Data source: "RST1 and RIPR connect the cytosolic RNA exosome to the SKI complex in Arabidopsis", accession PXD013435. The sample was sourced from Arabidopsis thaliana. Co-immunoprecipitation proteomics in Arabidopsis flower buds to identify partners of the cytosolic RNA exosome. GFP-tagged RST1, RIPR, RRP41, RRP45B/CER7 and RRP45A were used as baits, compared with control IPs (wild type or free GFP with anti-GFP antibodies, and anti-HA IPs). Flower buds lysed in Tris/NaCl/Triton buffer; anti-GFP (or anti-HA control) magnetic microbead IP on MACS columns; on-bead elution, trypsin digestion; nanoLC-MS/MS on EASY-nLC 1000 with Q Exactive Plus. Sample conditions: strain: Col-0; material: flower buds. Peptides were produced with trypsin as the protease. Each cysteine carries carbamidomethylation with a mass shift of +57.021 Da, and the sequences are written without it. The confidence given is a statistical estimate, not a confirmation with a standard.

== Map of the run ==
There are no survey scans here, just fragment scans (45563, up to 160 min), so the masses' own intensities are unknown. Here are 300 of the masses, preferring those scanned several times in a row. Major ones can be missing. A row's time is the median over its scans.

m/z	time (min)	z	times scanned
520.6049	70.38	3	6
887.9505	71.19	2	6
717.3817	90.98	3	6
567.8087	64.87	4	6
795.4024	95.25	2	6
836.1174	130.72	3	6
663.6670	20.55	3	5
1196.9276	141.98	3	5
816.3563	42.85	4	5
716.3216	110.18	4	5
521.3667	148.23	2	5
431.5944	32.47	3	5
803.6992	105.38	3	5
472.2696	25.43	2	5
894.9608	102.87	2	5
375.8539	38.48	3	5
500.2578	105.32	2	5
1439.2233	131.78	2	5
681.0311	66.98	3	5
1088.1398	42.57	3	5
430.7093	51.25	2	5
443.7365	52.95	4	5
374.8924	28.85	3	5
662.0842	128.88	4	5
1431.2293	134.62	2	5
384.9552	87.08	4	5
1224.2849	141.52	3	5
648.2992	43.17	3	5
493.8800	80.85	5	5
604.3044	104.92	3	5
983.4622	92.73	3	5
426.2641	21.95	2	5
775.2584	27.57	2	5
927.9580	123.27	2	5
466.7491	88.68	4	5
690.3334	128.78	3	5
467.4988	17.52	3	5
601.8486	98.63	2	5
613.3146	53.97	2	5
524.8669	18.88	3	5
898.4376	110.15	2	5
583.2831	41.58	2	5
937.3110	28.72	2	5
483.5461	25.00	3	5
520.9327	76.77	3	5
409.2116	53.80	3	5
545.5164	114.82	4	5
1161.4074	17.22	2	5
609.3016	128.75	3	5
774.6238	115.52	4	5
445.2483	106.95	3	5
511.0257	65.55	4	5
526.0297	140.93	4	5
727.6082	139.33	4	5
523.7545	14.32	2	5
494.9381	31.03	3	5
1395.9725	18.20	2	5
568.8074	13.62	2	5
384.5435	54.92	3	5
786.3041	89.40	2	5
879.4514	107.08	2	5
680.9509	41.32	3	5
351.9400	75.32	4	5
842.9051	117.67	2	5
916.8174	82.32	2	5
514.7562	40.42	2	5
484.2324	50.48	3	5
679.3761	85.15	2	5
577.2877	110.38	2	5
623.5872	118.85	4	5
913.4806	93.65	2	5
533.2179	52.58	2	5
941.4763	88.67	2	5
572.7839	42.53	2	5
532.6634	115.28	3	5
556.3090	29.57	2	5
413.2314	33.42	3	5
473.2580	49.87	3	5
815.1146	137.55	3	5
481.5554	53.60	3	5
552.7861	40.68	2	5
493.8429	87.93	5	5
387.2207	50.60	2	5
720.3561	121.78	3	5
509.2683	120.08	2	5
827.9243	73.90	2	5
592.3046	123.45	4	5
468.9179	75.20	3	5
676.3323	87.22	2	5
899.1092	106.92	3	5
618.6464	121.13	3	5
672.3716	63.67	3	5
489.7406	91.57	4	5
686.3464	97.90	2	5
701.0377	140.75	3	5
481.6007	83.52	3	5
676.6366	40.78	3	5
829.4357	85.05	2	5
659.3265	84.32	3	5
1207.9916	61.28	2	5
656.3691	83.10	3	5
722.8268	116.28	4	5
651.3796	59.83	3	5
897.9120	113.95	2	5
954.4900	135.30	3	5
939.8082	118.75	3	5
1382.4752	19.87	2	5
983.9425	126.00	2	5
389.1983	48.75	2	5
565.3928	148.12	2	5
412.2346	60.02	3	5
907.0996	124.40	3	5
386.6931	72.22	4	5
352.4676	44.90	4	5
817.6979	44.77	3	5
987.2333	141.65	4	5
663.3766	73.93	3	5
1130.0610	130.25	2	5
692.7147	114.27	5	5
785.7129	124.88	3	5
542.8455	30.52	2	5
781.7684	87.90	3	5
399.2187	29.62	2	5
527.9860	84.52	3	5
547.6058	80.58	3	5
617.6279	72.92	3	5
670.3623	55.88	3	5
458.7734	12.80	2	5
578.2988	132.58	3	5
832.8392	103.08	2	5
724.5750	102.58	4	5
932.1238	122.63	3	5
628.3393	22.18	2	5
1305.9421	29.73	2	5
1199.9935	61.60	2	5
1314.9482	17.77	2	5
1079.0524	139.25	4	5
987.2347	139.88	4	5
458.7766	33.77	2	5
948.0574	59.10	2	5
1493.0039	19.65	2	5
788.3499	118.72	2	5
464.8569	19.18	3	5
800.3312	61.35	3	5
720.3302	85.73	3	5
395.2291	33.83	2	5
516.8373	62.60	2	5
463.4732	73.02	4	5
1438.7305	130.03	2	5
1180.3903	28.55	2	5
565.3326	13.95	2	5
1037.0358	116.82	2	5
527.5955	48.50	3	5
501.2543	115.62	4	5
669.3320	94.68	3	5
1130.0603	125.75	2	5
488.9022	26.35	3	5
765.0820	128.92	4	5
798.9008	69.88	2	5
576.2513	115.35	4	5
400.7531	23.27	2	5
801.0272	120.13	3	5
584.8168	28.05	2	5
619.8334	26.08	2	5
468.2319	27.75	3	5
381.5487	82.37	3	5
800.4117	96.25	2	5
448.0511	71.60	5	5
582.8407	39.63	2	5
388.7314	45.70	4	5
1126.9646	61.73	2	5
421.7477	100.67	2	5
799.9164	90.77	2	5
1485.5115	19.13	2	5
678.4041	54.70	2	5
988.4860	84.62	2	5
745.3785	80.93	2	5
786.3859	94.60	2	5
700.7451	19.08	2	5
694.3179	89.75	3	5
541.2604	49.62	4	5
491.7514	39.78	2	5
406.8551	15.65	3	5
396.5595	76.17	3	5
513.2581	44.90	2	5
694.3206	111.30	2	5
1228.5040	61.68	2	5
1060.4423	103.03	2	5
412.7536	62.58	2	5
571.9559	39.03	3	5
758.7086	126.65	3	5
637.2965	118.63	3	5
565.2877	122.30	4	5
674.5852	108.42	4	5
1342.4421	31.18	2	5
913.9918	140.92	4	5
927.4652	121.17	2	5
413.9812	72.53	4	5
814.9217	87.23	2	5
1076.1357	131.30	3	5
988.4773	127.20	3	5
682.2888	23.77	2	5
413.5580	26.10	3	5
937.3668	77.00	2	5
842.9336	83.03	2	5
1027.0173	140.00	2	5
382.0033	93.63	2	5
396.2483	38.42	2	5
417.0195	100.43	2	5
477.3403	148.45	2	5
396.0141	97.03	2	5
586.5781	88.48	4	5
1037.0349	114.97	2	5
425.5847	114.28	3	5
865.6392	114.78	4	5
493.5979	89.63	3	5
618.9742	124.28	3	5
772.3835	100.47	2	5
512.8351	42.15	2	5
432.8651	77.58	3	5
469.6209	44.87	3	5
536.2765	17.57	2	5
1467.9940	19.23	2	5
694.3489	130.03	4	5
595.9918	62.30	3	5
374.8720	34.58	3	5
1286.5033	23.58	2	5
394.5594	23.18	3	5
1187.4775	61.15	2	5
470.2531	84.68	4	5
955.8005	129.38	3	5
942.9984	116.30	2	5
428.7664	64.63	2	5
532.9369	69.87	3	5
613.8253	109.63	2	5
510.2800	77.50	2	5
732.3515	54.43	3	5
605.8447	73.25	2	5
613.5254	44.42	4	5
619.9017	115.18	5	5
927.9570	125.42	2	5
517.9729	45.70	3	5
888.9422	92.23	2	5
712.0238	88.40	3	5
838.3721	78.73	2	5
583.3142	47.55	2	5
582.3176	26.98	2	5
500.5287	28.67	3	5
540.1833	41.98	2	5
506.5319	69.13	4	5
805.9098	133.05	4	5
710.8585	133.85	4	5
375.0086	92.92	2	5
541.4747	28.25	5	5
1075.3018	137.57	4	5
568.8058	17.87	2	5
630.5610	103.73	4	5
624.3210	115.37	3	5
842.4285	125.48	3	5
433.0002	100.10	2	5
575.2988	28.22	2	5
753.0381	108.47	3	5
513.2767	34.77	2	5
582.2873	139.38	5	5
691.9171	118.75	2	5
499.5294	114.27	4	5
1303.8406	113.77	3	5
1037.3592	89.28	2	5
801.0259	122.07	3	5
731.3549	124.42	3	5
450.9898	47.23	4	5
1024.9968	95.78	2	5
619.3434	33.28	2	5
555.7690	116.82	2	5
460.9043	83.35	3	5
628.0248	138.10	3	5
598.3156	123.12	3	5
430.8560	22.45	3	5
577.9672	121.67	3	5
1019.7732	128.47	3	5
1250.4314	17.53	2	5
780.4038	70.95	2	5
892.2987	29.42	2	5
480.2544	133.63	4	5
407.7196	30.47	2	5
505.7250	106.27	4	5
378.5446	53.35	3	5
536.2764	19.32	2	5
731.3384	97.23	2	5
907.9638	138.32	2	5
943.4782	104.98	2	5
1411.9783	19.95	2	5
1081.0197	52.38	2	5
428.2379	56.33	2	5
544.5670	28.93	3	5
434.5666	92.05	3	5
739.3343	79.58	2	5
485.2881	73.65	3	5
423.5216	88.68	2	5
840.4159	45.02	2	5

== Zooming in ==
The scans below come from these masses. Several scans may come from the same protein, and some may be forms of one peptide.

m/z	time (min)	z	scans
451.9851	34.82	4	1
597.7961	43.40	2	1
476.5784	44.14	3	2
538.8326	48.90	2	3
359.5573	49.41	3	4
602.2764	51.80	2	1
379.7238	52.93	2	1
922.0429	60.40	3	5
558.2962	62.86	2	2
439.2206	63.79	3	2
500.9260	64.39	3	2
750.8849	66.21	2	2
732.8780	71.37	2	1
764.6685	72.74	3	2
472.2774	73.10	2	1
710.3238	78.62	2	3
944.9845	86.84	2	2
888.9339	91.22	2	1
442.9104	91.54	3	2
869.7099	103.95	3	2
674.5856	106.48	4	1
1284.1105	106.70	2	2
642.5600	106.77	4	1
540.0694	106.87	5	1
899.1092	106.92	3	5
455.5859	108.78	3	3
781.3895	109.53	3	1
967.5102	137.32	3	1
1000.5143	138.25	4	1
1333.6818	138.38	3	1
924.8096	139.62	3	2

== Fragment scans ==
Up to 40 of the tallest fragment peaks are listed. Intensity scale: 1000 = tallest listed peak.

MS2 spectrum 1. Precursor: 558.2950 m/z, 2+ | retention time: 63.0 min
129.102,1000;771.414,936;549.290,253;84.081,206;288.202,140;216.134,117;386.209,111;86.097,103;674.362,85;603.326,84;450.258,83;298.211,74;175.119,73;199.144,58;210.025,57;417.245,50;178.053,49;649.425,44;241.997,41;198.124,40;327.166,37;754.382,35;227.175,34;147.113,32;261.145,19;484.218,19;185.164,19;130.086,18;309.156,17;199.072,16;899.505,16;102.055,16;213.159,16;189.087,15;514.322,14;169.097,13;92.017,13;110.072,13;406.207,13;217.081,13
Assignment: ESKPAWELR
Estimated confidence: near certain, 99%
Other contenders: none close
Annotation:
y1: 175.119
y2: 288.202
y3: 417.245
y4: 603.326
y5: 674.362
y6: 771.414
y6²⁺: 386.209
y7: 899.505
y7²⁺: 450.258
b2: 217.081
y6-NH3: 754.382
b2-H2O: 199.072
b3-H2O: 327.166
a1: 102.055
a2: 189.087
precursor-H2O²⁺: 549.290
internal PA: 169.097
internal SK-H2O: 198.124
internal SK: 216.134
internal PAWE: 484.218
immonium K-NH3: 84.081
immonium L/I: 86.097

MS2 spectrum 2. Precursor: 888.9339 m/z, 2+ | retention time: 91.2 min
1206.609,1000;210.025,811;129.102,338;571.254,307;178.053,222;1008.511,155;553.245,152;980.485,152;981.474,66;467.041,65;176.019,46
Assignment: IGDVHGGSANGLKHDDGK
Estimated confidence: toss-up, 60%
Other contenders: none close
Annotation:
y5: 571.254
b13: 1206.609
y1-H2O: 129.102
y5-H2O: 553.245

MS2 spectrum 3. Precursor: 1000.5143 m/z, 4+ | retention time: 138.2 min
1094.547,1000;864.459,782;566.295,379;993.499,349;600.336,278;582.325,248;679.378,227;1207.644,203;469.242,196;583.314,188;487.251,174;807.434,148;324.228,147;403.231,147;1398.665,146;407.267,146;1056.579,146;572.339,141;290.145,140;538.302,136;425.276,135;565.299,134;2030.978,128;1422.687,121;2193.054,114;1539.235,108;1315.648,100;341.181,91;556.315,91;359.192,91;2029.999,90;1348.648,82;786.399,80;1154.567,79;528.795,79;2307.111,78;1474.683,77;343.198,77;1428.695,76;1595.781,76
Assignment: GSITQIPILTMPNDDITHPTPDLTGYITEGQIYIDR
Estimated confidence: very likely, 90%
Other contenders: none close
Annotation:
y2: 290.145
y3: 403.231
y4: 566.295
y5: 679.378
y6: 807.434
y7: 864.459
y8: 993.499
y9: 1094.547
y10: 1207.644
y25²⁺: 1422.687
b4: 359.192
b5: 487.251
b6: 600.336
b4-H2O: 341.181
b5-H2O: 469.242
b6-H2O: 582.325
b6-NH3: 583.314
a6: 572.339
internal IPI: 324.228
internal ITQ: 343.198
internal PILT: 425.276
internal PILTM: 556.315

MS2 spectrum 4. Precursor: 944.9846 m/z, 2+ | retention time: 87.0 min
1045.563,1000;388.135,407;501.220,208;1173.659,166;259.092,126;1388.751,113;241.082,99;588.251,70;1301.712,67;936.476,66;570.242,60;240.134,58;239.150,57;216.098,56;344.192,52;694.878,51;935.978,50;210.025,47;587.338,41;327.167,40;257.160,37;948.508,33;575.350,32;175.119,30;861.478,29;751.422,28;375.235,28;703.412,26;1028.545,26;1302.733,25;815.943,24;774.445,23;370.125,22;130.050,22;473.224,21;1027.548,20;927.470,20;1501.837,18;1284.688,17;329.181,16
Assignment: (ac)-SEELSQKPSSAQSLSLR
Estimated confidence: near certain, 99%
Other contenders: none close
Annotation:
y1: 175.119
y3: 375.235
y5: 575.350
y6: 703.412
y7: 774.445
y8: 861.478
y9: 948.508
y10: 1045.563
y11: 1173.659
y11²⁺: 587.338
y12: 1301.712
y13: 1388.751
y13²⁺: 694.878
y14: 1501.837
y14²⁺: 751.422
y15²⁺: 815.943
b1: 130.050
b2: 259.092
b3: 388.135
b4: 501.220
b5: 588.251
y10-H2O: 1027.548
y10-NH3: 1028.545
y12-NH3: 1284.688
b2-H2O: 241.082
b3-H2O: 370.125
b5-H2O: 570.242
a4: 473.224
precursor-H2O²⁺: 935.978
precursor-NH3²⁺: 936.476
internal SQ: 216.098
internal QK: 257.160
internal LSQ: 329.181
internal SQK: 344.192

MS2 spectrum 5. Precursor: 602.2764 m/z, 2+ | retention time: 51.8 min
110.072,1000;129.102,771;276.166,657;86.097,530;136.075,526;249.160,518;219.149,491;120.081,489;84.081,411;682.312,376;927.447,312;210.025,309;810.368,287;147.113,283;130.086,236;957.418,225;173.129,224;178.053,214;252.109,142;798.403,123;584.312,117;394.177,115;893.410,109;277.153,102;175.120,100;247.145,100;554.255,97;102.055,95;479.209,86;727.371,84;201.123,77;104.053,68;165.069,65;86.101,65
Assignment: FVM(ox)QGAYDTR
Estimated confidence: near certain, 99%
Other contenders: none close
Annotation:
y1: 175.120
y2: 276.166
y4: 554.255
y6: 682.312
y7: 810.368
y8: 957.418
y8²⁺: 479.209
b2: 247.145
b3: 394.177
y8-CH4SO: 893.410
a2: 219.149
immonium M: 104.053
immonium F: 120.081
immonium Y: 136.075

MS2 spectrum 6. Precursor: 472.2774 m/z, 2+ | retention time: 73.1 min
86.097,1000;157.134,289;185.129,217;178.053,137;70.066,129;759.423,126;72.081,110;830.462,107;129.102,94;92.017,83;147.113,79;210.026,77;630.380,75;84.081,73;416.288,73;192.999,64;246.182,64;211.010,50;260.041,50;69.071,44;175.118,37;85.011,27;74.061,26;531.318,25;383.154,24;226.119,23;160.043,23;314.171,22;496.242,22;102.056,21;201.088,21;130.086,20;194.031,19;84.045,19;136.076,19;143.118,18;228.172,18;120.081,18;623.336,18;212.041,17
Assignment: IAEVDGLVK
Estimated confidence: near certain, 99%
Other contenders: none close
Annotation:
y1: 147.113
y2: 246.182
y4: 416.288
y5: 531.318
y6: 630.380
y7: 759.423
y8: 830.462
b2: 185.129
b3: 314.171
y1-H2O: 129.102
y1-NH3: 130.086
y2-H2O: 228.172
a2: 157.134
internal AE: 201.088
immonium V: 72.081
immonium E-H2O: 84.045
immonium K-NH3: 84.081
immonium L/I: 86.097
immonium E: 102.056

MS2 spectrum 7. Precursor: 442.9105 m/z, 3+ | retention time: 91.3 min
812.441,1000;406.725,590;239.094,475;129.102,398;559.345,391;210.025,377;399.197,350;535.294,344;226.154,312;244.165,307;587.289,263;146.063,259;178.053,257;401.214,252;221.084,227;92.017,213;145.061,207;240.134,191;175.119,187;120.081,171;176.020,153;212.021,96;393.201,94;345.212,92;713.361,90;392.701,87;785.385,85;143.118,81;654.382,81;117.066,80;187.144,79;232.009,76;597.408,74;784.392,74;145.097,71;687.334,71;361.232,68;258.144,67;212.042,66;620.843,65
Assignment: SGLGSIPKWPER
Estimated confidence: near certain, 99%
Other contenders: none close
Annotation:
y1: 175.119
y3: 401.214
y4: 587.289
y6: 812.441
y6²⁺: 406.725
y9²⁺: 535.294
b2: 145.061
b3: 258.144
b3-H2O: 240.134
a2: 117.066

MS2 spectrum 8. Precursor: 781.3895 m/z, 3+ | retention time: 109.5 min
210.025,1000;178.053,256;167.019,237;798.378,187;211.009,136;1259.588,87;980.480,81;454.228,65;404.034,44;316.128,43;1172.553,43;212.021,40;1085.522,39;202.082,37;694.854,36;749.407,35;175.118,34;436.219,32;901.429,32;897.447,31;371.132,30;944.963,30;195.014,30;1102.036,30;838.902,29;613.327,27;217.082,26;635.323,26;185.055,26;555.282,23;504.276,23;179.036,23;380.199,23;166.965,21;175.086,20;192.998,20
Assignment: no peptide assigned

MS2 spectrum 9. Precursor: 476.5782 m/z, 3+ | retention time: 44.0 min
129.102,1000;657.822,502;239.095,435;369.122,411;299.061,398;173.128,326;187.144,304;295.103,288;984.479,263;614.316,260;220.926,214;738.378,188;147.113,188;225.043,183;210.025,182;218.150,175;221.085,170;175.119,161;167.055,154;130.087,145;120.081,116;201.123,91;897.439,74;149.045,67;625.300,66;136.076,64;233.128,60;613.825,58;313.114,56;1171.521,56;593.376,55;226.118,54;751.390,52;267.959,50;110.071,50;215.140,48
Assignment: LSDKSCYDKIAK
Estimated confidence: near certain, 99%
Other contenders: none close
Annotation:
y1: 147.113
y2: 218.150
y7: 897.439
y8: 984.479
y10²⁺: 614.316
y11²⁺: 657.822
b2: 201.123
y1-H2O: 129.102
y1-NH3: 130.087
a2: 173.128
immonium Y: 136.076

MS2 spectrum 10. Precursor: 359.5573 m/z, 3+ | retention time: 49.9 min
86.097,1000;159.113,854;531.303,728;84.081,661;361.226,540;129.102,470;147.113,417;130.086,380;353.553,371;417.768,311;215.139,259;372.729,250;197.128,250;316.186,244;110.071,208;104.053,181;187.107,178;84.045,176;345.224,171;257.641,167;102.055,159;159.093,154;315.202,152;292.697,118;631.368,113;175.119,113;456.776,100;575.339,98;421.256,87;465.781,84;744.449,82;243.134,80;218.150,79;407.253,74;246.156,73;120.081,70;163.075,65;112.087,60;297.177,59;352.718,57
Assignment: ELLHRIPAK
Estimated confidence: near certain, 99%
Other contenders: none close
Annotation:
y1: 147.113
y2: 218.150
y3: 315.202
y5²⁺: 292.697
y6²⁺: 361.226
y7²⁺: 417.768
b2: 243.134
b8²⁺: 465.781
y1-H2O: 129.102
y1-NH3: 130.086
b5-H2O: 631.368
b5-H2O²⁺: 316.186
b6-H2O: 744.449
b6-H2O²⁺: 372.729
b7-H2O²⁺: 421.256
b8-H2O²⁺: 456.776
a1: 102.055
a2: 215.139
precursor-H2O³⁺: 353.553
internal LHR: 407.253
immonium E-H2O: 84.045
immonium K-NH3: 84.081
immonium L/I: 86.097
immonium H: 110.071
immonium R-NH3: 112.087

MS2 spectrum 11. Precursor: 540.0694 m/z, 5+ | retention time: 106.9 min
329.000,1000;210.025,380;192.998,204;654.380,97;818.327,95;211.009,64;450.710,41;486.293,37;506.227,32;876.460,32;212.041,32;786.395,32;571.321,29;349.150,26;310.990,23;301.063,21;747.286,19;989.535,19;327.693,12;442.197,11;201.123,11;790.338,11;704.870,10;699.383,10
Assignment: KDHSDVSNQLYANYAIGKDVQAMK picked at isotope +1
Estimated confidence: very likely, 90%
Other contenders: none close
Annotation:
y8: 876.460
y9: 989.535
y13²⁺: 704.870
y14²⁺: 786.395
b8²⁺: 442.197
b9²⁺: 506.227

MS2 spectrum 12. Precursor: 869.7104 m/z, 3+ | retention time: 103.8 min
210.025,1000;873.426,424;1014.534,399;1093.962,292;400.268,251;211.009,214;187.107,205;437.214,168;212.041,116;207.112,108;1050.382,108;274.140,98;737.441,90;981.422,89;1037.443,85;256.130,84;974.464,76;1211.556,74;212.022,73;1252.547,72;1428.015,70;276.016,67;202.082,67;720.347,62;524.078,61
Assignment: SVSFPECGSEFQDYTPCTDPKR
Estimated confidence: very likely, 90%
Other contenders: none close
Annotation:
y3: 400.268
y7: 873.426
y7²⁺: 437.214
y8: 974.464
y10: 1252.547
y18²⁺: 1093.962
b2: 187.107
b3: 274.140
b3-H2O: 256.130

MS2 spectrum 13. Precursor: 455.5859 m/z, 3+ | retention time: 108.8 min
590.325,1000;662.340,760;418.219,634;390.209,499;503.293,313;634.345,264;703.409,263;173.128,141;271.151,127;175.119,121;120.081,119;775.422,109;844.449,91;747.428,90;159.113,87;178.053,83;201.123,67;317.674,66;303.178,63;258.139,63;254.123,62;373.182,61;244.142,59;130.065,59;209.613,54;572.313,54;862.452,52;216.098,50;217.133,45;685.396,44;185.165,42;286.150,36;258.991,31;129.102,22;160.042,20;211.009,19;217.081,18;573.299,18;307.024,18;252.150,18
Assignment: NRFPFLSLSQR
Estimated confidence: near certain, 99%
Other contenders: none close
Annotation:
y1: 175.119
y2: 303.178
y3: 390.209
y4: 503.293
y4²⁺: 252.150
y5: 590.325
y6: 703.409
b2: 271.151
b3: 418.219
b3²⁺: 209.613
b4²⁺: 258.139
b5: 662.340
b6: 775.422
b7: 862.452
y2-NH3: 286.150
y3-NH3: 373.182
y5-H2O: 572.313
y5-NH3: 573.299
y6-H2O: 685.396
b2-NH3: 254.123
b7-H2O: 844.449
a5: 634.345
a6: 747.428
internal LS-CO: 173.128
internal LS: 201.123
internal SQ: 216.098
immonium F: 120.081

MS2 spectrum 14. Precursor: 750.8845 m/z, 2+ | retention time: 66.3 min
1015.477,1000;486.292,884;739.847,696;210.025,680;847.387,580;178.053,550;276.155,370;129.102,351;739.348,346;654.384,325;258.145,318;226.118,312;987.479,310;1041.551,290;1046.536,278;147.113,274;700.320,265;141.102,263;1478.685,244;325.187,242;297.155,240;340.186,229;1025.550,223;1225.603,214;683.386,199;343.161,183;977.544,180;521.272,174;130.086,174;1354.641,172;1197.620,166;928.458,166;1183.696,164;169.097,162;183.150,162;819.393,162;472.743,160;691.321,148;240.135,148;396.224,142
Assignment: CKVN(-nh3)SGAFPAPIEK
Estimated confidence: long shot, 35%
Other contenders: none close
Annotation:
y1: 147.113
y2: 276.155
y4: 486.292
y6: 654.384
b7: 700.320
b8: 847.387
b10: 1015.477
b12: 1225.603
b13: 1354.641
y1-H2O: 129.102
y1-NH3: 130.086
y2-H2O: 258.145
internal KVN(-nh3): 325.187
internal PIE: 340.186

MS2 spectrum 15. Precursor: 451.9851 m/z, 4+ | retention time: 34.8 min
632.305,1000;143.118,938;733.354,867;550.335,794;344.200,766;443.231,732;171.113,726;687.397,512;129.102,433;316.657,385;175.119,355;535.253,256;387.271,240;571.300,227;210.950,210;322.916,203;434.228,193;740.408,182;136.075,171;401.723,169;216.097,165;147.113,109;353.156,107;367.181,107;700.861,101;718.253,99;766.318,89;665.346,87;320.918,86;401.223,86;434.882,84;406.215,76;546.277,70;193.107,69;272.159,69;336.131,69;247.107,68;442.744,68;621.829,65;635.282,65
Assignment: QYLASTSEGKPERNPK
Estimated confidence: very likely, 90%
Other contenders: none close
Annotation:
y1: 147.113
y6: 740.408
y10²⁺: 571.300
y11²⁺: 621.829
y12²⁺: 665.346
y13²⁺: 700.861
y1-H2O: 129.102
b7-H2O: 733.354
immonium Y: 136.075

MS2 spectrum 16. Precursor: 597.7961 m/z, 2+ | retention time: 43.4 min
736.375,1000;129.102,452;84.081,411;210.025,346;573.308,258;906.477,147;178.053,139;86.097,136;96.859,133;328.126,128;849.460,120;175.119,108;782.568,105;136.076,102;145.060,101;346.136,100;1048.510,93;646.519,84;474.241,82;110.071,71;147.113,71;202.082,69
Assignment: SGGSGIYVNNAR
Estimated confidence: near certain, 99%
Other contenders: none close
Annotation:
y1: 175.119
y4: 474.241
y5: 573.308
y6: 736.375
y7: 849.460
y8: 906.477
b2: 145.060
b3: 202.082
b5: 346.136
b5-H2O: 328.126
immonium L/I: 86.097
immonium Y: 136.076

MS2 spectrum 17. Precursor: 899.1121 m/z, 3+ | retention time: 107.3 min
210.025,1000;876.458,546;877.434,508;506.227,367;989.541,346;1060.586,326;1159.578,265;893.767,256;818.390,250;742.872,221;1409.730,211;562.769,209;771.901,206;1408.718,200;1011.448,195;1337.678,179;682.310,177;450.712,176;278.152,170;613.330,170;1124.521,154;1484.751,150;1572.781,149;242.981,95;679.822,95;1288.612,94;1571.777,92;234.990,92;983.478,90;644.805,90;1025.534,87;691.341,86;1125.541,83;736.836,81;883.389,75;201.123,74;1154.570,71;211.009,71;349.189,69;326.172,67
Assignment: KDHSDVSNQLYANYAIGKDVQAMK
Estimated confidence: near certain, 99%
Other contenders: none close
Annotation:
y2: 278.152
y3: 349.189
y6: 691.341
y8: 876.458
y9: 989.541
y10: 1060.586
y12: 1337.678
y13: 1408.718
y14: 1571.777
b6: 682.310
b8: 883.389
b9: 1011.448
b9²⁺: 506.227
b10: 1124.521
b10²⁺: 562.769
b12²⁺: 679.822
b13²⁺: 736.836
y13 13C: 1409.730
y14 13C: 1572.781

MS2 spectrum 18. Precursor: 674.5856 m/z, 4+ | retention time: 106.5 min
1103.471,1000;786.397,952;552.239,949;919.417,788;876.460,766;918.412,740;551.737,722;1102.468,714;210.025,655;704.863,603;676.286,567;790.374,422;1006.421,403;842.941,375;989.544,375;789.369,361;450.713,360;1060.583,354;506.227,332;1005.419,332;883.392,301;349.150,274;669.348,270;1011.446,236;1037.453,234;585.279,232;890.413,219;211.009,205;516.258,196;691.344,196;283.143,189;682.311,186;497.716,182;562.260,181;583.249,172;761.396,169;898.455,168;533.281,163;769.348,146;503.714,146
Same neutral mass as scan 17, at another charge. The peaks in common include that scan's b6, b8, b9, b9²⁺, y6, y8, y9 and y10.
Assignment: KDHSDVSNQLYANYAIGKDVQAMK
Estimated confidence: near certain, 99%
Other contenders: none close
Annotation:
y6: 691.344
y8: 876.460
y9: 989.544
y10: 1060.583
y12²⁺: 669.348
y13²⁺: 704.863
y14²⁺: 786.397
y15²⁺: 842.941
b5: 583.249
b6: 682.311
b7: 769.348
b8: 883.392
b9: 1011.446
b9²⁺: 506.227
y16-NH3²⁺: 898.455
b9-NH3²⁺: 497.716
internal YAN: 349.150

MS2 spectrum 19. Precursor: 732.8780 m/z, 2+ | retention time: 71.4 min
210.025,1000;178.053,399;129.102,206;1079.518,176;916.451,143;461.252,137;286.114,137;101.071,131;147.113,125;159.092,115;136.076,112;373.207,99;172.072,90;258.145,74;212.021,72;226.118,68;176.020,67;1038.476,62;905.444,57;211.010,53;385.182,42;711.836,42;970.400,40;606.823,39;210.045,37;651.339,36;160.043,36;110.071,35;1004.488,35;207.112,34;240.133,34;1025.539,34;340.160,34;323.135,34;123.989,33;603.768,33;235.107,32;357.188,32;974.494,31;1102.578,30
Assignment: YAQKDDIAVWQK
Estimated confidence: near certain, 99%
Other contenders: none close
Annotation:
y1: 147.113
y3: 461.252
y8: 974.494
y9: 1102.578
y11²⁺: 651.339
b2: 235.107
b8: 905.444
b9: 1004.488
y1-H2O: 129.102
y2-NH3: 258.145
y10-H2O²⁺: 606.823
a2: 207.112
immonium Q: 101.071
immonium Y: 136.076
immonium W: 159.092

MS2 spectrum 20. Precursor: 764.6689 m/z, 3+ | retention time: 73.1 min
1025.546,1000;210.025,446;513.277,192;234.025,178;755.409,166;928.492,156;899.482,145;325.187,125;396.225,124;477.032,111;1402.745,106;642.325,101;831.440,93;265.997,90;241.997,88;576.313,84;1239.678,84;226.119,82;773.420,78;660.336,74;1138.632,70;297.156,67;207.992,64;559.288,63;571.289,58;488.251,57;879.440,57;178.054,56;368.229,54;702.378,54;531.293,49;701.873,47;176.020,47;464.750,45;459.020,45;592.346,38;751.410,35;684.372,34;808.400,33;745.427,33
Assignment: unassigned

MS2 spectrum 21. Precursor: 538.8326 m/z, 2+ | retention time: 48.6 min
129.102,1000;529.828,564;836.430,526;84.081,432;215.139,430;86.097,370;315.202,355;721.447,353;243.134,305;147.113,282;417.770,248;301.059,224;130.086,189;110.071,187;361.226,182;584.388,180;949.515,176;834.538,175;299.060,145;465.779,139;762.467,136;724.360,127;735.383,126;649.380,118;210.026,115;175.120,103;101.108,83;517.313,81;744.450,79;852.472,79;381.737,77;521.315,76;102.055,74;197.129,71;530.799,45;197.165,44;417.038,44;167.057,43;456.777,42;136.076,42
The same neutral mass as scan 10, at another charge. Shared peaks include that scan's b2, b8²⁺, y1, y3, y6²⁺ and y7²⁺.
Assignment: ELLHRIPAK
Estimated confidence: near certain, 99%
Other contenders: none close
Annotation:
y1: 147.113
y3: 315.202
y5: 584.388
y6: 721.447
y6²⁺: 361.226
y7: 834.538
y7²⁺: 417.770
b2: 243.134
b5: 649.380
b6: 762.467
b6²⁺: 381.737
b8²⁺: 465.779
y1-H2O: 129.102
y1-NH3: 130.086
b6-H2O: 744.450
b8-H2O²⁺: 456.777
a1: 102.055
a2: 215.139
precursor-H2O²⁺: 529.828
immonium K-NH3: 84.081
immonium L/I: 86.097
immonium K: 101.108
immonium H: 110.071
Likely also present: KITSMAIASR/2 at m/z 539.31, with y1 175.120, y5 517.313, y7 735.383, y8 836.430, y9 949.515

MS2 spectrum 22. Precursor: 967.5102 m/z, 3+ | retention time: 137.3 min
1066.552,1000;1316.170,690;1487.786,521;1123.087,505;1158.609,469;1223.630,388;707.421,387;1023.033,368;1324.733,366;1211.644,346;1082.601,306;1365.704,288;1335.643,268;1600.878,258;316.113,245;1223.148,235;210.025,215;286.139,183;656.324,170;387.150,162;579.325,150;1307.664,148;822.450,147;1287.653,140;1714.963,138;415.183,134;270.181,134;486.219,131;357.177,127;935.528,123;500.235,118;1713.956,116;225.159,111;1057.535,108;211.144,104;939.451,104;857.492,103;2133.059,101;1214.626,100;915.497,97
Assignment: AVVGEEALSSEDLLYLEFLDKFERK
Estimated confidence: very likely, 90%
Other contenders: none close
Annotation:
y4: 579.325
y5: 707.421
y6: 822.450
y7: 935.528
y8: 1082.601
y9: 1211.644
y10: 1324.733
y11: 1487.786
y12: 1600.878
y13: 1713.956
y13²⁺: 857.492
y16²⁺: 1023.033
y17²⁺: 1066.552
y18²⁺: 1123.087
y19²⁺: 1158.609
y20²⁺: 1223.148
y21²⁺: 1287.653
y22²⁺: 1316.170
y23²⁺: 1365.704
b3: 270.181
b7: 656.324
y17-H2O²⁺: 1057.535
y20-NH3²⁺: 1214.626
y22-NH3²⁺: 1307.664
internal VGE: 286.139
internal GEE: 316.113
internal GEEA: 387.150
internal VGEE: 415.183
y13 13C: 1714.963

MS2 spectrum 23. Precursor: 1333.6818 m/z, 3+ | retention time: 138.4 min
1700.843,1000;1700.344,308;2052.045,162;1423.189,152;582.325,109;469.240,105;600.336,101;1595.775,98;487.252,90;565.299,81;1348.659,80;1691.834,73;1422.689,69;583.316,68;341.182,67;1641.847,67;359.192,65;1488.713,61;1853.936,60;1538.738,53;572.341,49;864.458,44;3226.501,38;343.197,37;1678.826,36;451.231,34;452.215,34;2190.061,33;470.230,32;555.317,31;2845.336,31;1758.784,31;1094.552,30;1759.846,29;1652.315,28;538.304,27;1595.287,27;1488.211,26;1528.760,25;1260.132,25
The same neutral mass as scan 3, in a different charge state and at about the same time. Shared peaks include that scan's b4, b5, b6, y7, y9 and y25²⁺.
Assignment: GSITQIPILTMPNDDITHPTPDLTGYITEGQIYIDR
Estimated confidence: very likely, 90%
Other contenders: none close
Annotation:
y7: 864.458
y9: 1094.552
y13: 1528.760
y14: 1641.847
y16: 1853.936
y18: 2052.045
y25²⁺: 1422.689
y26²⁺: 1488.211
y27²⁺: 1538.738
y28²⁺: 1595.287
y30²⁺: 1700.344
b4: 359.192
b5: 487.252
b6: 600.336
b4-H2O: 341.182
b5-H2O: 469.240
b5-NH3: 470.230
b6-H2O: 582.325
b6-NH3: 583.316
b31-NH3²⁺: 1652.315
a6: 572.341
internal ITQ: 343.197
y25²⁺ 13C: 1423.189
y26²⁺ 13C: 1488.713
y30²⁺ 13C: 1700.843

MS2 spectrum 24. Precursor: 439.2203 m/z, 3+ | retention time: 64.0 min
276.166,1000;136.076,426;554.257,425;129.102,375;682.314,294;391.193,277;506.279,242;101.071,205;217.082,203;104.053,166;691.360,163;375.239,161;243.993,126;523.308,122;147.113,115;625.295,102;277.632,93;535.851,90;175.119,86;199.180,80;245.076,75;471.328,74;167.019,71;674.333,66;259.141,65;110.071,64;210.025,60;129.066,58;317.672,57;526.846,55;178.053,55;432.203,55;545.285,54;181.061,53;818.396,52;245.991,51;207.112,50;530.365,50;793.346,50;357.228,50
Against scan 5, this peptide measures about 112.10 Da heavier. Recurring here: that scan's y1, y4 and y6. Moved by the same mass: that scan's b3 to 506.279 (b4 here).
Assignment: KFVMQGAYDTR
Estimated confidence: near certain, 99%
Other contenders: none close
Annotation:
y1: 175.119
y3: 391.193
y4: 554.257
y4²⁺: 277.632
y5: 625.295
y6: 682.314
b3: 375.239
b4: 506.279
b5²⁺: 317.672
b6: 691.360
y7-NH3: 793.346
b2-NH3: 259.141
b3-H2O: 357.228
b6-NH3: 674.333
internal GA: 129.066
internal DT: 217.082
immonium Q: 101.071
immonium M: 104.053
immonium Y: 136.076

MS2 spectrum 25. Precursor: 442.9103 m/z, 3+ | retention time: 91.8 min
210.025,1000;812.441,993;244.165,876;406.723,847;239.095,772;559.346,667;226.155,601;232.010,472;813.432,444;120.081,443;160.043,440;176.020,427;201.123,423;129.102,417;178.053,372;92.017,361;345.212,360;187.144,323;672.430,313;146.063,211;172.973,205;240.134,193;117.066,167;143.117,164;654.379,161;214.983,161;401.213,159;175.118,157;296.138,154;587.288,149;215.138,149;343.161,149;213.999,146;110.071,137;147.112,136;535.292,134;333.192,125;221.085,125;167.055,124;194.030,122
The same precursor as scan 7. Recurring here: scan 7's y1, y3, y4, y6, y6²⁺ and y9²⁺.
Assignment: SGLGSIPKWPER
Estimated confidence: very likely, 90%
Other contenders: none close
Annotation:
y1: 175.118
y3: 401.213
y4: 587.288
y6: 812.441
y6²⁺: 406.723
y9²⁺: 535.292
b3-H2O: 240.134
a2: 117.066

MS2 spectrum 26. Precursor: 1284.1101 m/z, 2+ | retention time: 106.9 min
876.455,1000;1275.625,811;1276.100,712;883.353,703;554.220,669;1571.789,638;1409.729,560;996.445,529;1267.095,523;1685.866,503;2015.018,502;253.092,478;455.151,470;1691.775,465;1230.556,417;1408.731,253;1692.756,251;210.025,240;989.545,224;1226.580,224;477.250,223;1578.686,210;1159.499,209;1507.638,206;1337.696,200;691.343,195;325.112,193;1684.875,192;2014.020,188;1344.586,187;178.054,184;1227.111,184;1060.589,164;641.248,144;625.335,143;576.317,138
Against scan 18, the neutral mass is about 128.11 Da lighter. Shared peaks include scan 18's y6, y8, y9 and y10. Shifted by that mass: that scan's b5 to 455.151 (b4 here), b7 to 641.248 (b6 here), b9 to 883.353 (b8 here).
Assignment: DHSDVSNQLYANYAIGKDVQAMK
Estimated confidence: near certain, 99%
Other contenders: none close
Annotation:
y4: 477.250
y5: 576.317
y6: 691.343
y8: 876.455
y9: 989.545
y10: 1060.589
y12: 1337.696
y13: 1408.731
y14: 1571.789
y15: 1684.875
y18: 2014.020
y22²⁺: 1226.580
b2: 253.092
b4: 455.151
b5: 554.220
b6: 641.248
b8: 883.353
b9: 996.445
b10: 1159.499
b11: 1230.556
b12: 1344.586
b13: 1507.638
b14: 1578.686
b15: 1691.775
precursor-NH3²⁺: 1275.625

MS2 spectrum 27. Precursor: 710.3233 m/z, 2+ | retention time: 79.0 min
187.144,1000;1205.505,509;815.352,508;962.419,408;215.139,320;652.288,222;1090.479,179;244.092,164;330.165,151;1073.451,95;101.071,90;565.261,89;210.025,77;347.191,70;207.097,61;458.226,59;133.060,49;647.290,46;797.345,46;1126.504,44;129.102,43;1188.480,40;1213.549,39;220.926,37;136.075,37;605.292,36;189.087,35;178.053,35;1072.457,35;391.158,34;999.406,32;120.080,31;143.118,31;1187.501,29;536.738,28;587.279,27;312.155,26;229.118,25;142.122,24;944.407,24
Assignment: TLDQFYSRDSTS
Estimated confidence: near certain, 99%
Other contenders: none close
Annotation:
y2: 207.097
y5: 565.261
y6: 652.288
y7: 815.352
y8: 962.419
y9: 1090.479
y10: 1205.505
b2: 215.139
b3: 330.165
b4: 458.226
b5: 605.292
b9: 1126.504
b10: 1213.549
y2-H2O: 189.087
y7-H2O: 797.345
y8-H2O: 944.407
y9-NH3: 1073.451
y9-H2O²⁺: 536.738
y10-H2O: 1187.501
y10-NH3: 1188.480
b3-H2O: 312.155
b5-H2O: 587.279
a2: 187.144
internal LD: 229.118
internal DQ: 244.092
internal DQF: 391.158
immonium Q: 101.071
immonium F: 120.080
immonium Y: 136.075

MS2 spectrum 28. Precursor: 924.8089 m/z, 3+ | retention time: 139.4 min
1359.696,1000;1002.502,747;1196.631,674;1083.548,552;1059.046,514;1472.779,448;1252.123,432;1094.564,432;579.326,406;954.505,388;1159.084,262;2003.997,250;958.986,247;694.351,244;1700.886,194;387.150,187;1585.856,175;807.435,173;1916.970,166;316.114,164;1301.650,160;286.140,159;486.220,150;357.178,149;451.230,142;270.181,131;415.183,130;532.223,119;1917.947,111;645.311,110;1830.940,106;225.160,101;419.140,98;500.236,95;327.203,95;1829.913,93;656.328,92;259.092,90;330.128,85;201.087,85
Relative to scan 22, this peptide measures about 128.10 Da lighter. The peaks in common include scan 22's b3 and b7. Moved by the same mass: scan 22's y4 to 451.230 (y3 here), y5 to 579.326 (y4 here), y6 to 694.351 (y5 here), y7 to 807.435 (y6 here), y8 to 954.505 (y7 here).
Assignment: AVVGEEALSSEDLLYLEFLDKFER
Estimated confidence: near certain, 99%
Other contenders: none close
Annotation:
y3: 451.230
y4: 579.326
y5: 694.351
y6: 807.435
y7: 954.505
y8: 1083.548
y9: 1196.631
y10: 1359.696
y11: 1472.779
y12: 1585.856
y13: 1700.886
y15: 1916.970
y15²⁺: 958.986
y16: 2003.997
y16²⁺: 1002.502
y17²⁺: 1059.046
y18²⁺: 1094.564
y19²⁺: 1159.084
y21²⁺: 1252.123
y22²⁺: 1301.650
b3: 270.181
b4: 327.203
b7: 656.328
internal EA: 201.087
internal EE: 259.092
internal VGE: 286.140
internal GEE: 316.114
internal EEA: 330.128
internal GEEA: 387.150
internal VGEE: 415.183
internal SSED: 419.140

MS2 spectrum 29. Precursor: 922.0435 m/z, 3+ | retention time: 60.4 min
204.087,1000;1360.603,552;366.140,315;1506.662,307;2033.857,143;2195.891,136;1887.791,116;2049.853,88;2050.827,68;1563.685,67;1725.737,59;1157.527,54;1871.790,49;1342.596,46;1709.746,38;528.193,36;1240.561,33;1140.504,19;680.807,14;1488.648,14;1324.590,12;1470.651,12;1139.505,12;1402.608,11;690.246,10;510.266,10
Assignment: unassigned

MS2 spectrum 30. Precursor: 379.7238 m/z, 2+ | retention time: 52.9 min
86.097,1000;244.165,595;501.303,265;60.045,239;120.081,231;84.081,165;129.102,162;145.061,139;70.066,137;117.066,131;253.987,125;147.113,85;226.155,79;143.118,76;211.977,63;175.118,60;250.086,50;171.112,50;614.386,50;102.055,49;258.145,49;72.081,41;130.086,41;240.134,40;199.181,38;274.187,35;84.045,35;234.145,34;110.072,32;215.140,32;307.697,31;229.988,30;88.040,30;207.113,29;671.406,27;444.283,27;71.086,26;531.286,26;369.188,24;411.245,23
Against scan 7, this peptide measures about 568.28 Da lighter. The peaks in common include that scan's b2 and b3. Shifted by that mass: scan 7's y6 to 244.165 (y2 here).
Assignment: SGLGSIPK
Estimated confidence: near certain, 99%
Other contenders: none close
Annotation:
y1: 147.113
y2: 244.165
y4: 444.283
y5: 501.303
y6: 614.386
y6²⁺: 307.697
y7: 671.406
b2: 145.061
b3: 258.145
y1-H2O: 129.102
y1-NH3: 130.086
y2-H2O: 226.155
b3-H2O: 240.134
a1: 60.045
a2: 117.066
internal GL-CO: 143.118
internal GL: 171.112
immonium P: 70.066
immonium K-NH3: 84.081
immonium L/I: 86.097

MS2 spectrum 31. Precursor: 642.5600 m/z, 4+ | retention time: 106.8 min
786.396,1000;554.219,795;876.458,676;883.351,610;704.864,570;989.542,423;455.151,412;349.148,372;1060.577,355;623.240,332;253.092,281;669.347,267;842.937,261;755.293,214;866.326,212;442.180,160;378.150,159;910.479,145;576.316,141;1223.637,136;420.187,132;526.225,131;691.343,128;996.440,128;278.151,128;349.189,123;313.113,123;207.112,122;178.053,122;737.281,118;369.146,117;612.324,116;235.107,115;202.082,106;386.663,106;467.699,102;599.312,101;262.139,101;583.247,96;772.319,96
The same neutral mass as scan 26, in a different charge state and at about the same time. The peaks in common include scan 26's b5, b8, b9, y5, y6, y8, y9 and y10.
Assignment: DHSDVSNQLYANYAIGKDVQAMK
Estimated confidence: near certain, 99%
Other contenders: none close
Annotation:
y2: 278.151
y3: 349.189
y5: 576.316
y6: 691.343
y8: 876.458
y9: 989.542
y10: 1060.577
y11: 1223.637
y11²⁺: 612.324
y12²⁺: 669.347
y13²⁺: 704.864
y14²⁺: 786.396
y15²⁺: 842.937
b2: 253.092
b4: 455.151
b5: 554.219
b7: 755.293
b7²⁺: 378.150
b8: 883.351
b8²⁺: 442.180
b9: 996.440
b6-H2O: 623.240
b7-H2O: 737.281
b7-H2O²⁺: 369.146
b8-NH3: 866.326
a5: 526.225
internal SN: 202.082
internal YA-CO: 207.112
internal YA: 235.107
internal YAN: 349.148
internal ANYA: 420.187

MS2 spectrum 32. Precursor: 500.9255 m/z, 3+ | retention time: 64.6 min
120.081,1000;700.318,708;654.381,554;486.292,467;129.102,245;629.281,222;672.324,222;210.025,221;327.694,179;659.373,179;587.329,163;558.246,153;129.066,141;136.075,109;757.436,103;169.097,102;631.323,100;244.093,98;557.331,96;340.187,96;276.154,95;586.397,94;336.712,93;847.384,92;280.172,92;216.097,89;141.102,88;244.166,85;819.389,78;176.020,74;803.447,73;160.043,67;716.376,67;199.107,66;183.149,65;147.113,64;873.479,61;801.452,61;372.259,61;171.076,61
Assignment: CKVN(-nh3)SGAFPAPIEK
Estimated confidence: likely, 70%
Other contenders: none close
Annotation:
y1: 147.113
y2: 276.154
y4: 486.292
y5: 557.331
y6: 654.381
y6²⁺: 327.694
y7: 801.452
b6: 629.281
b7: 700.318
b8: 847.384
y1-H2O: 129.102
internal GA: 129.066
internal PA-CO: 141.102
internal PA: 169.097
internal SGA: 216.097
internal PIE: 340.187
immonium F: 120.081

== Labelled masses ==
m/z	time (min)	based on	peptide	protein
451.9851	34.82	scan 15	QYLASTSEGKPERNPK	IBR3
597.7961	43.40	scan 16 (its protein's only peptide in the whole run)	SGGSGIYVNNAR	Fasciclin-like arabinogalactan family protein (F4K185) (rests on one peptide)
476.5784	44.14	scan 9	LSDKSCYDKIAK	At1g31850
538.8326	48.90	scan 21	ELLHRIPAK	VHA-B3 (or a close relative)
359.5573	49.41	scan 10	ELLHRIPAK	VHA-B3 (or a close relative)
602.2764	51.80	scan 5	FVM(ox)QGAYDTR	VHA-B3 (or a close relative)
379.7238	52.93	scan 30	SGLGSIPK	At1g31850
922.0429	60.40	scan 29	no label	-
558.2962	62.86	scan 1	ESKPAWELR	hypothetical protein (A0A7G2FCF7)
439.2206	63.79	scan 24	KFVMQGAYDTR	VHA-B3 (or a close relative)
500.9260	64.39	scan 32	CKVN(-nh3)SGAFPAPIEK (uncertain)	-
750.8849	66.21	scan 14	CKVN(-nh3)SGAFPAPIEK (only a guess)	-
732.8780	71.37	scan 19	YAQKDDIAVWQK	At1g31850
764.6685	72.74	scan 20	no label	-
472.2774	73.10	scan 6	IAEVDGLVK	hypothetical protein (A0A7G2FCF7)
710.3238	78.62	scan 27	TLDQFYSRDSTS	VHA-B3 (or a close relative)
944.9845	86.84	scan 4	(ac)-SEELSQKPSSAQSLSLR	GRP17
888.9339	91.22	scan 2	IGDVHGGSANGLKHDDGK (uncertain)	a variant or close relative of At1g31850, if the peptide is right
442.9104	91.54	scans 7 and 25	SGLGSIPKWPER	At1g31850
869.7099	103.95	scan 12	SVSFPECGSEFQDYTPCTDPKR	At1g31850
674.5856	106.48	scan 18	KDHSDVSNQLYANYAIGKDVQAMK	VHA-B3 (or a close relative)
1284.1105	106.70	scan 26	DHSDVSNQLYANYAIGKDVQAMK	VHA-B3 (or a close relative)
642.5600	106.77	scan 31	DHSDVSNQLYANYAIGKDVQAMK	VHA-B3 (or a close relative)
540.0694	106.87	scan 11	KDHSDVSNQLYANYAIGKDVQAMK picked at isotope +1	VHA-B3 (or a close relative)
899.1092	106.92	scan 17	KDHSDVSNQLYANYAIGKDVQAMK	VHA-B3 (or a close relative)
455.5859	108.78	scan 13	NRFPFLSLSQR	GRP17
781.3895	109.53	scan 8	no label	-
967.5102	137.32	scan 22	AVVGEEALSSEDLLYLEFLDKFERK	VHA-B3 (or a close relative)
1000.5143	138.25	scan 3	GSITQIPILTMPNDDITHPTPDLTGYITEGQIYIDR	VHA-B3 (or a close relative)
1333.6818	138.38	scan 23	GSITQIPILTMPNDDITHPTPDLTGYITEGQIYIDR	VHA-B3 (or a close relative)
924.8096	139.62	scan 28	AVVGEEALSSEDLLYLEFLDKFER	VHA-B3 (or a close relative)

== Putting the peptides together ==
- Scans 1 and 6: 2 peptides of hypothetical protein (AT9943_LOCUS18356, A0A7G2FCF7). These scans cover residues 289-297 and 490-498 of its 803 residues.
- Scans 3, 5, 10, 11, 17, 18, 21, 22, 23, 24, 26, 27, 28 and 31: 9 peptides of V-type proton ATPase subunit B3 (VHA-B3, Q8W4E2). These scans cover residues 323-358, 390-448 and 467-487 of its 487 residues. Each could also come from a close relative.
- Scans 4 and 13: 2 peptides of Tapetal oleosin GRP-17 (GRP17, Q9LY09). These scans cover residues 2-18 and 22-32 of its 543 residues.
- Scans 7, 9, 12, 19, 25 and 30: 5 peptides of Probable methyltransferase PMT20 (At1g31850, Q9C6S7). These scans cover residues 73-94, 338-361 and 398-409 of its 603 residues. Scan 2 may belong here too.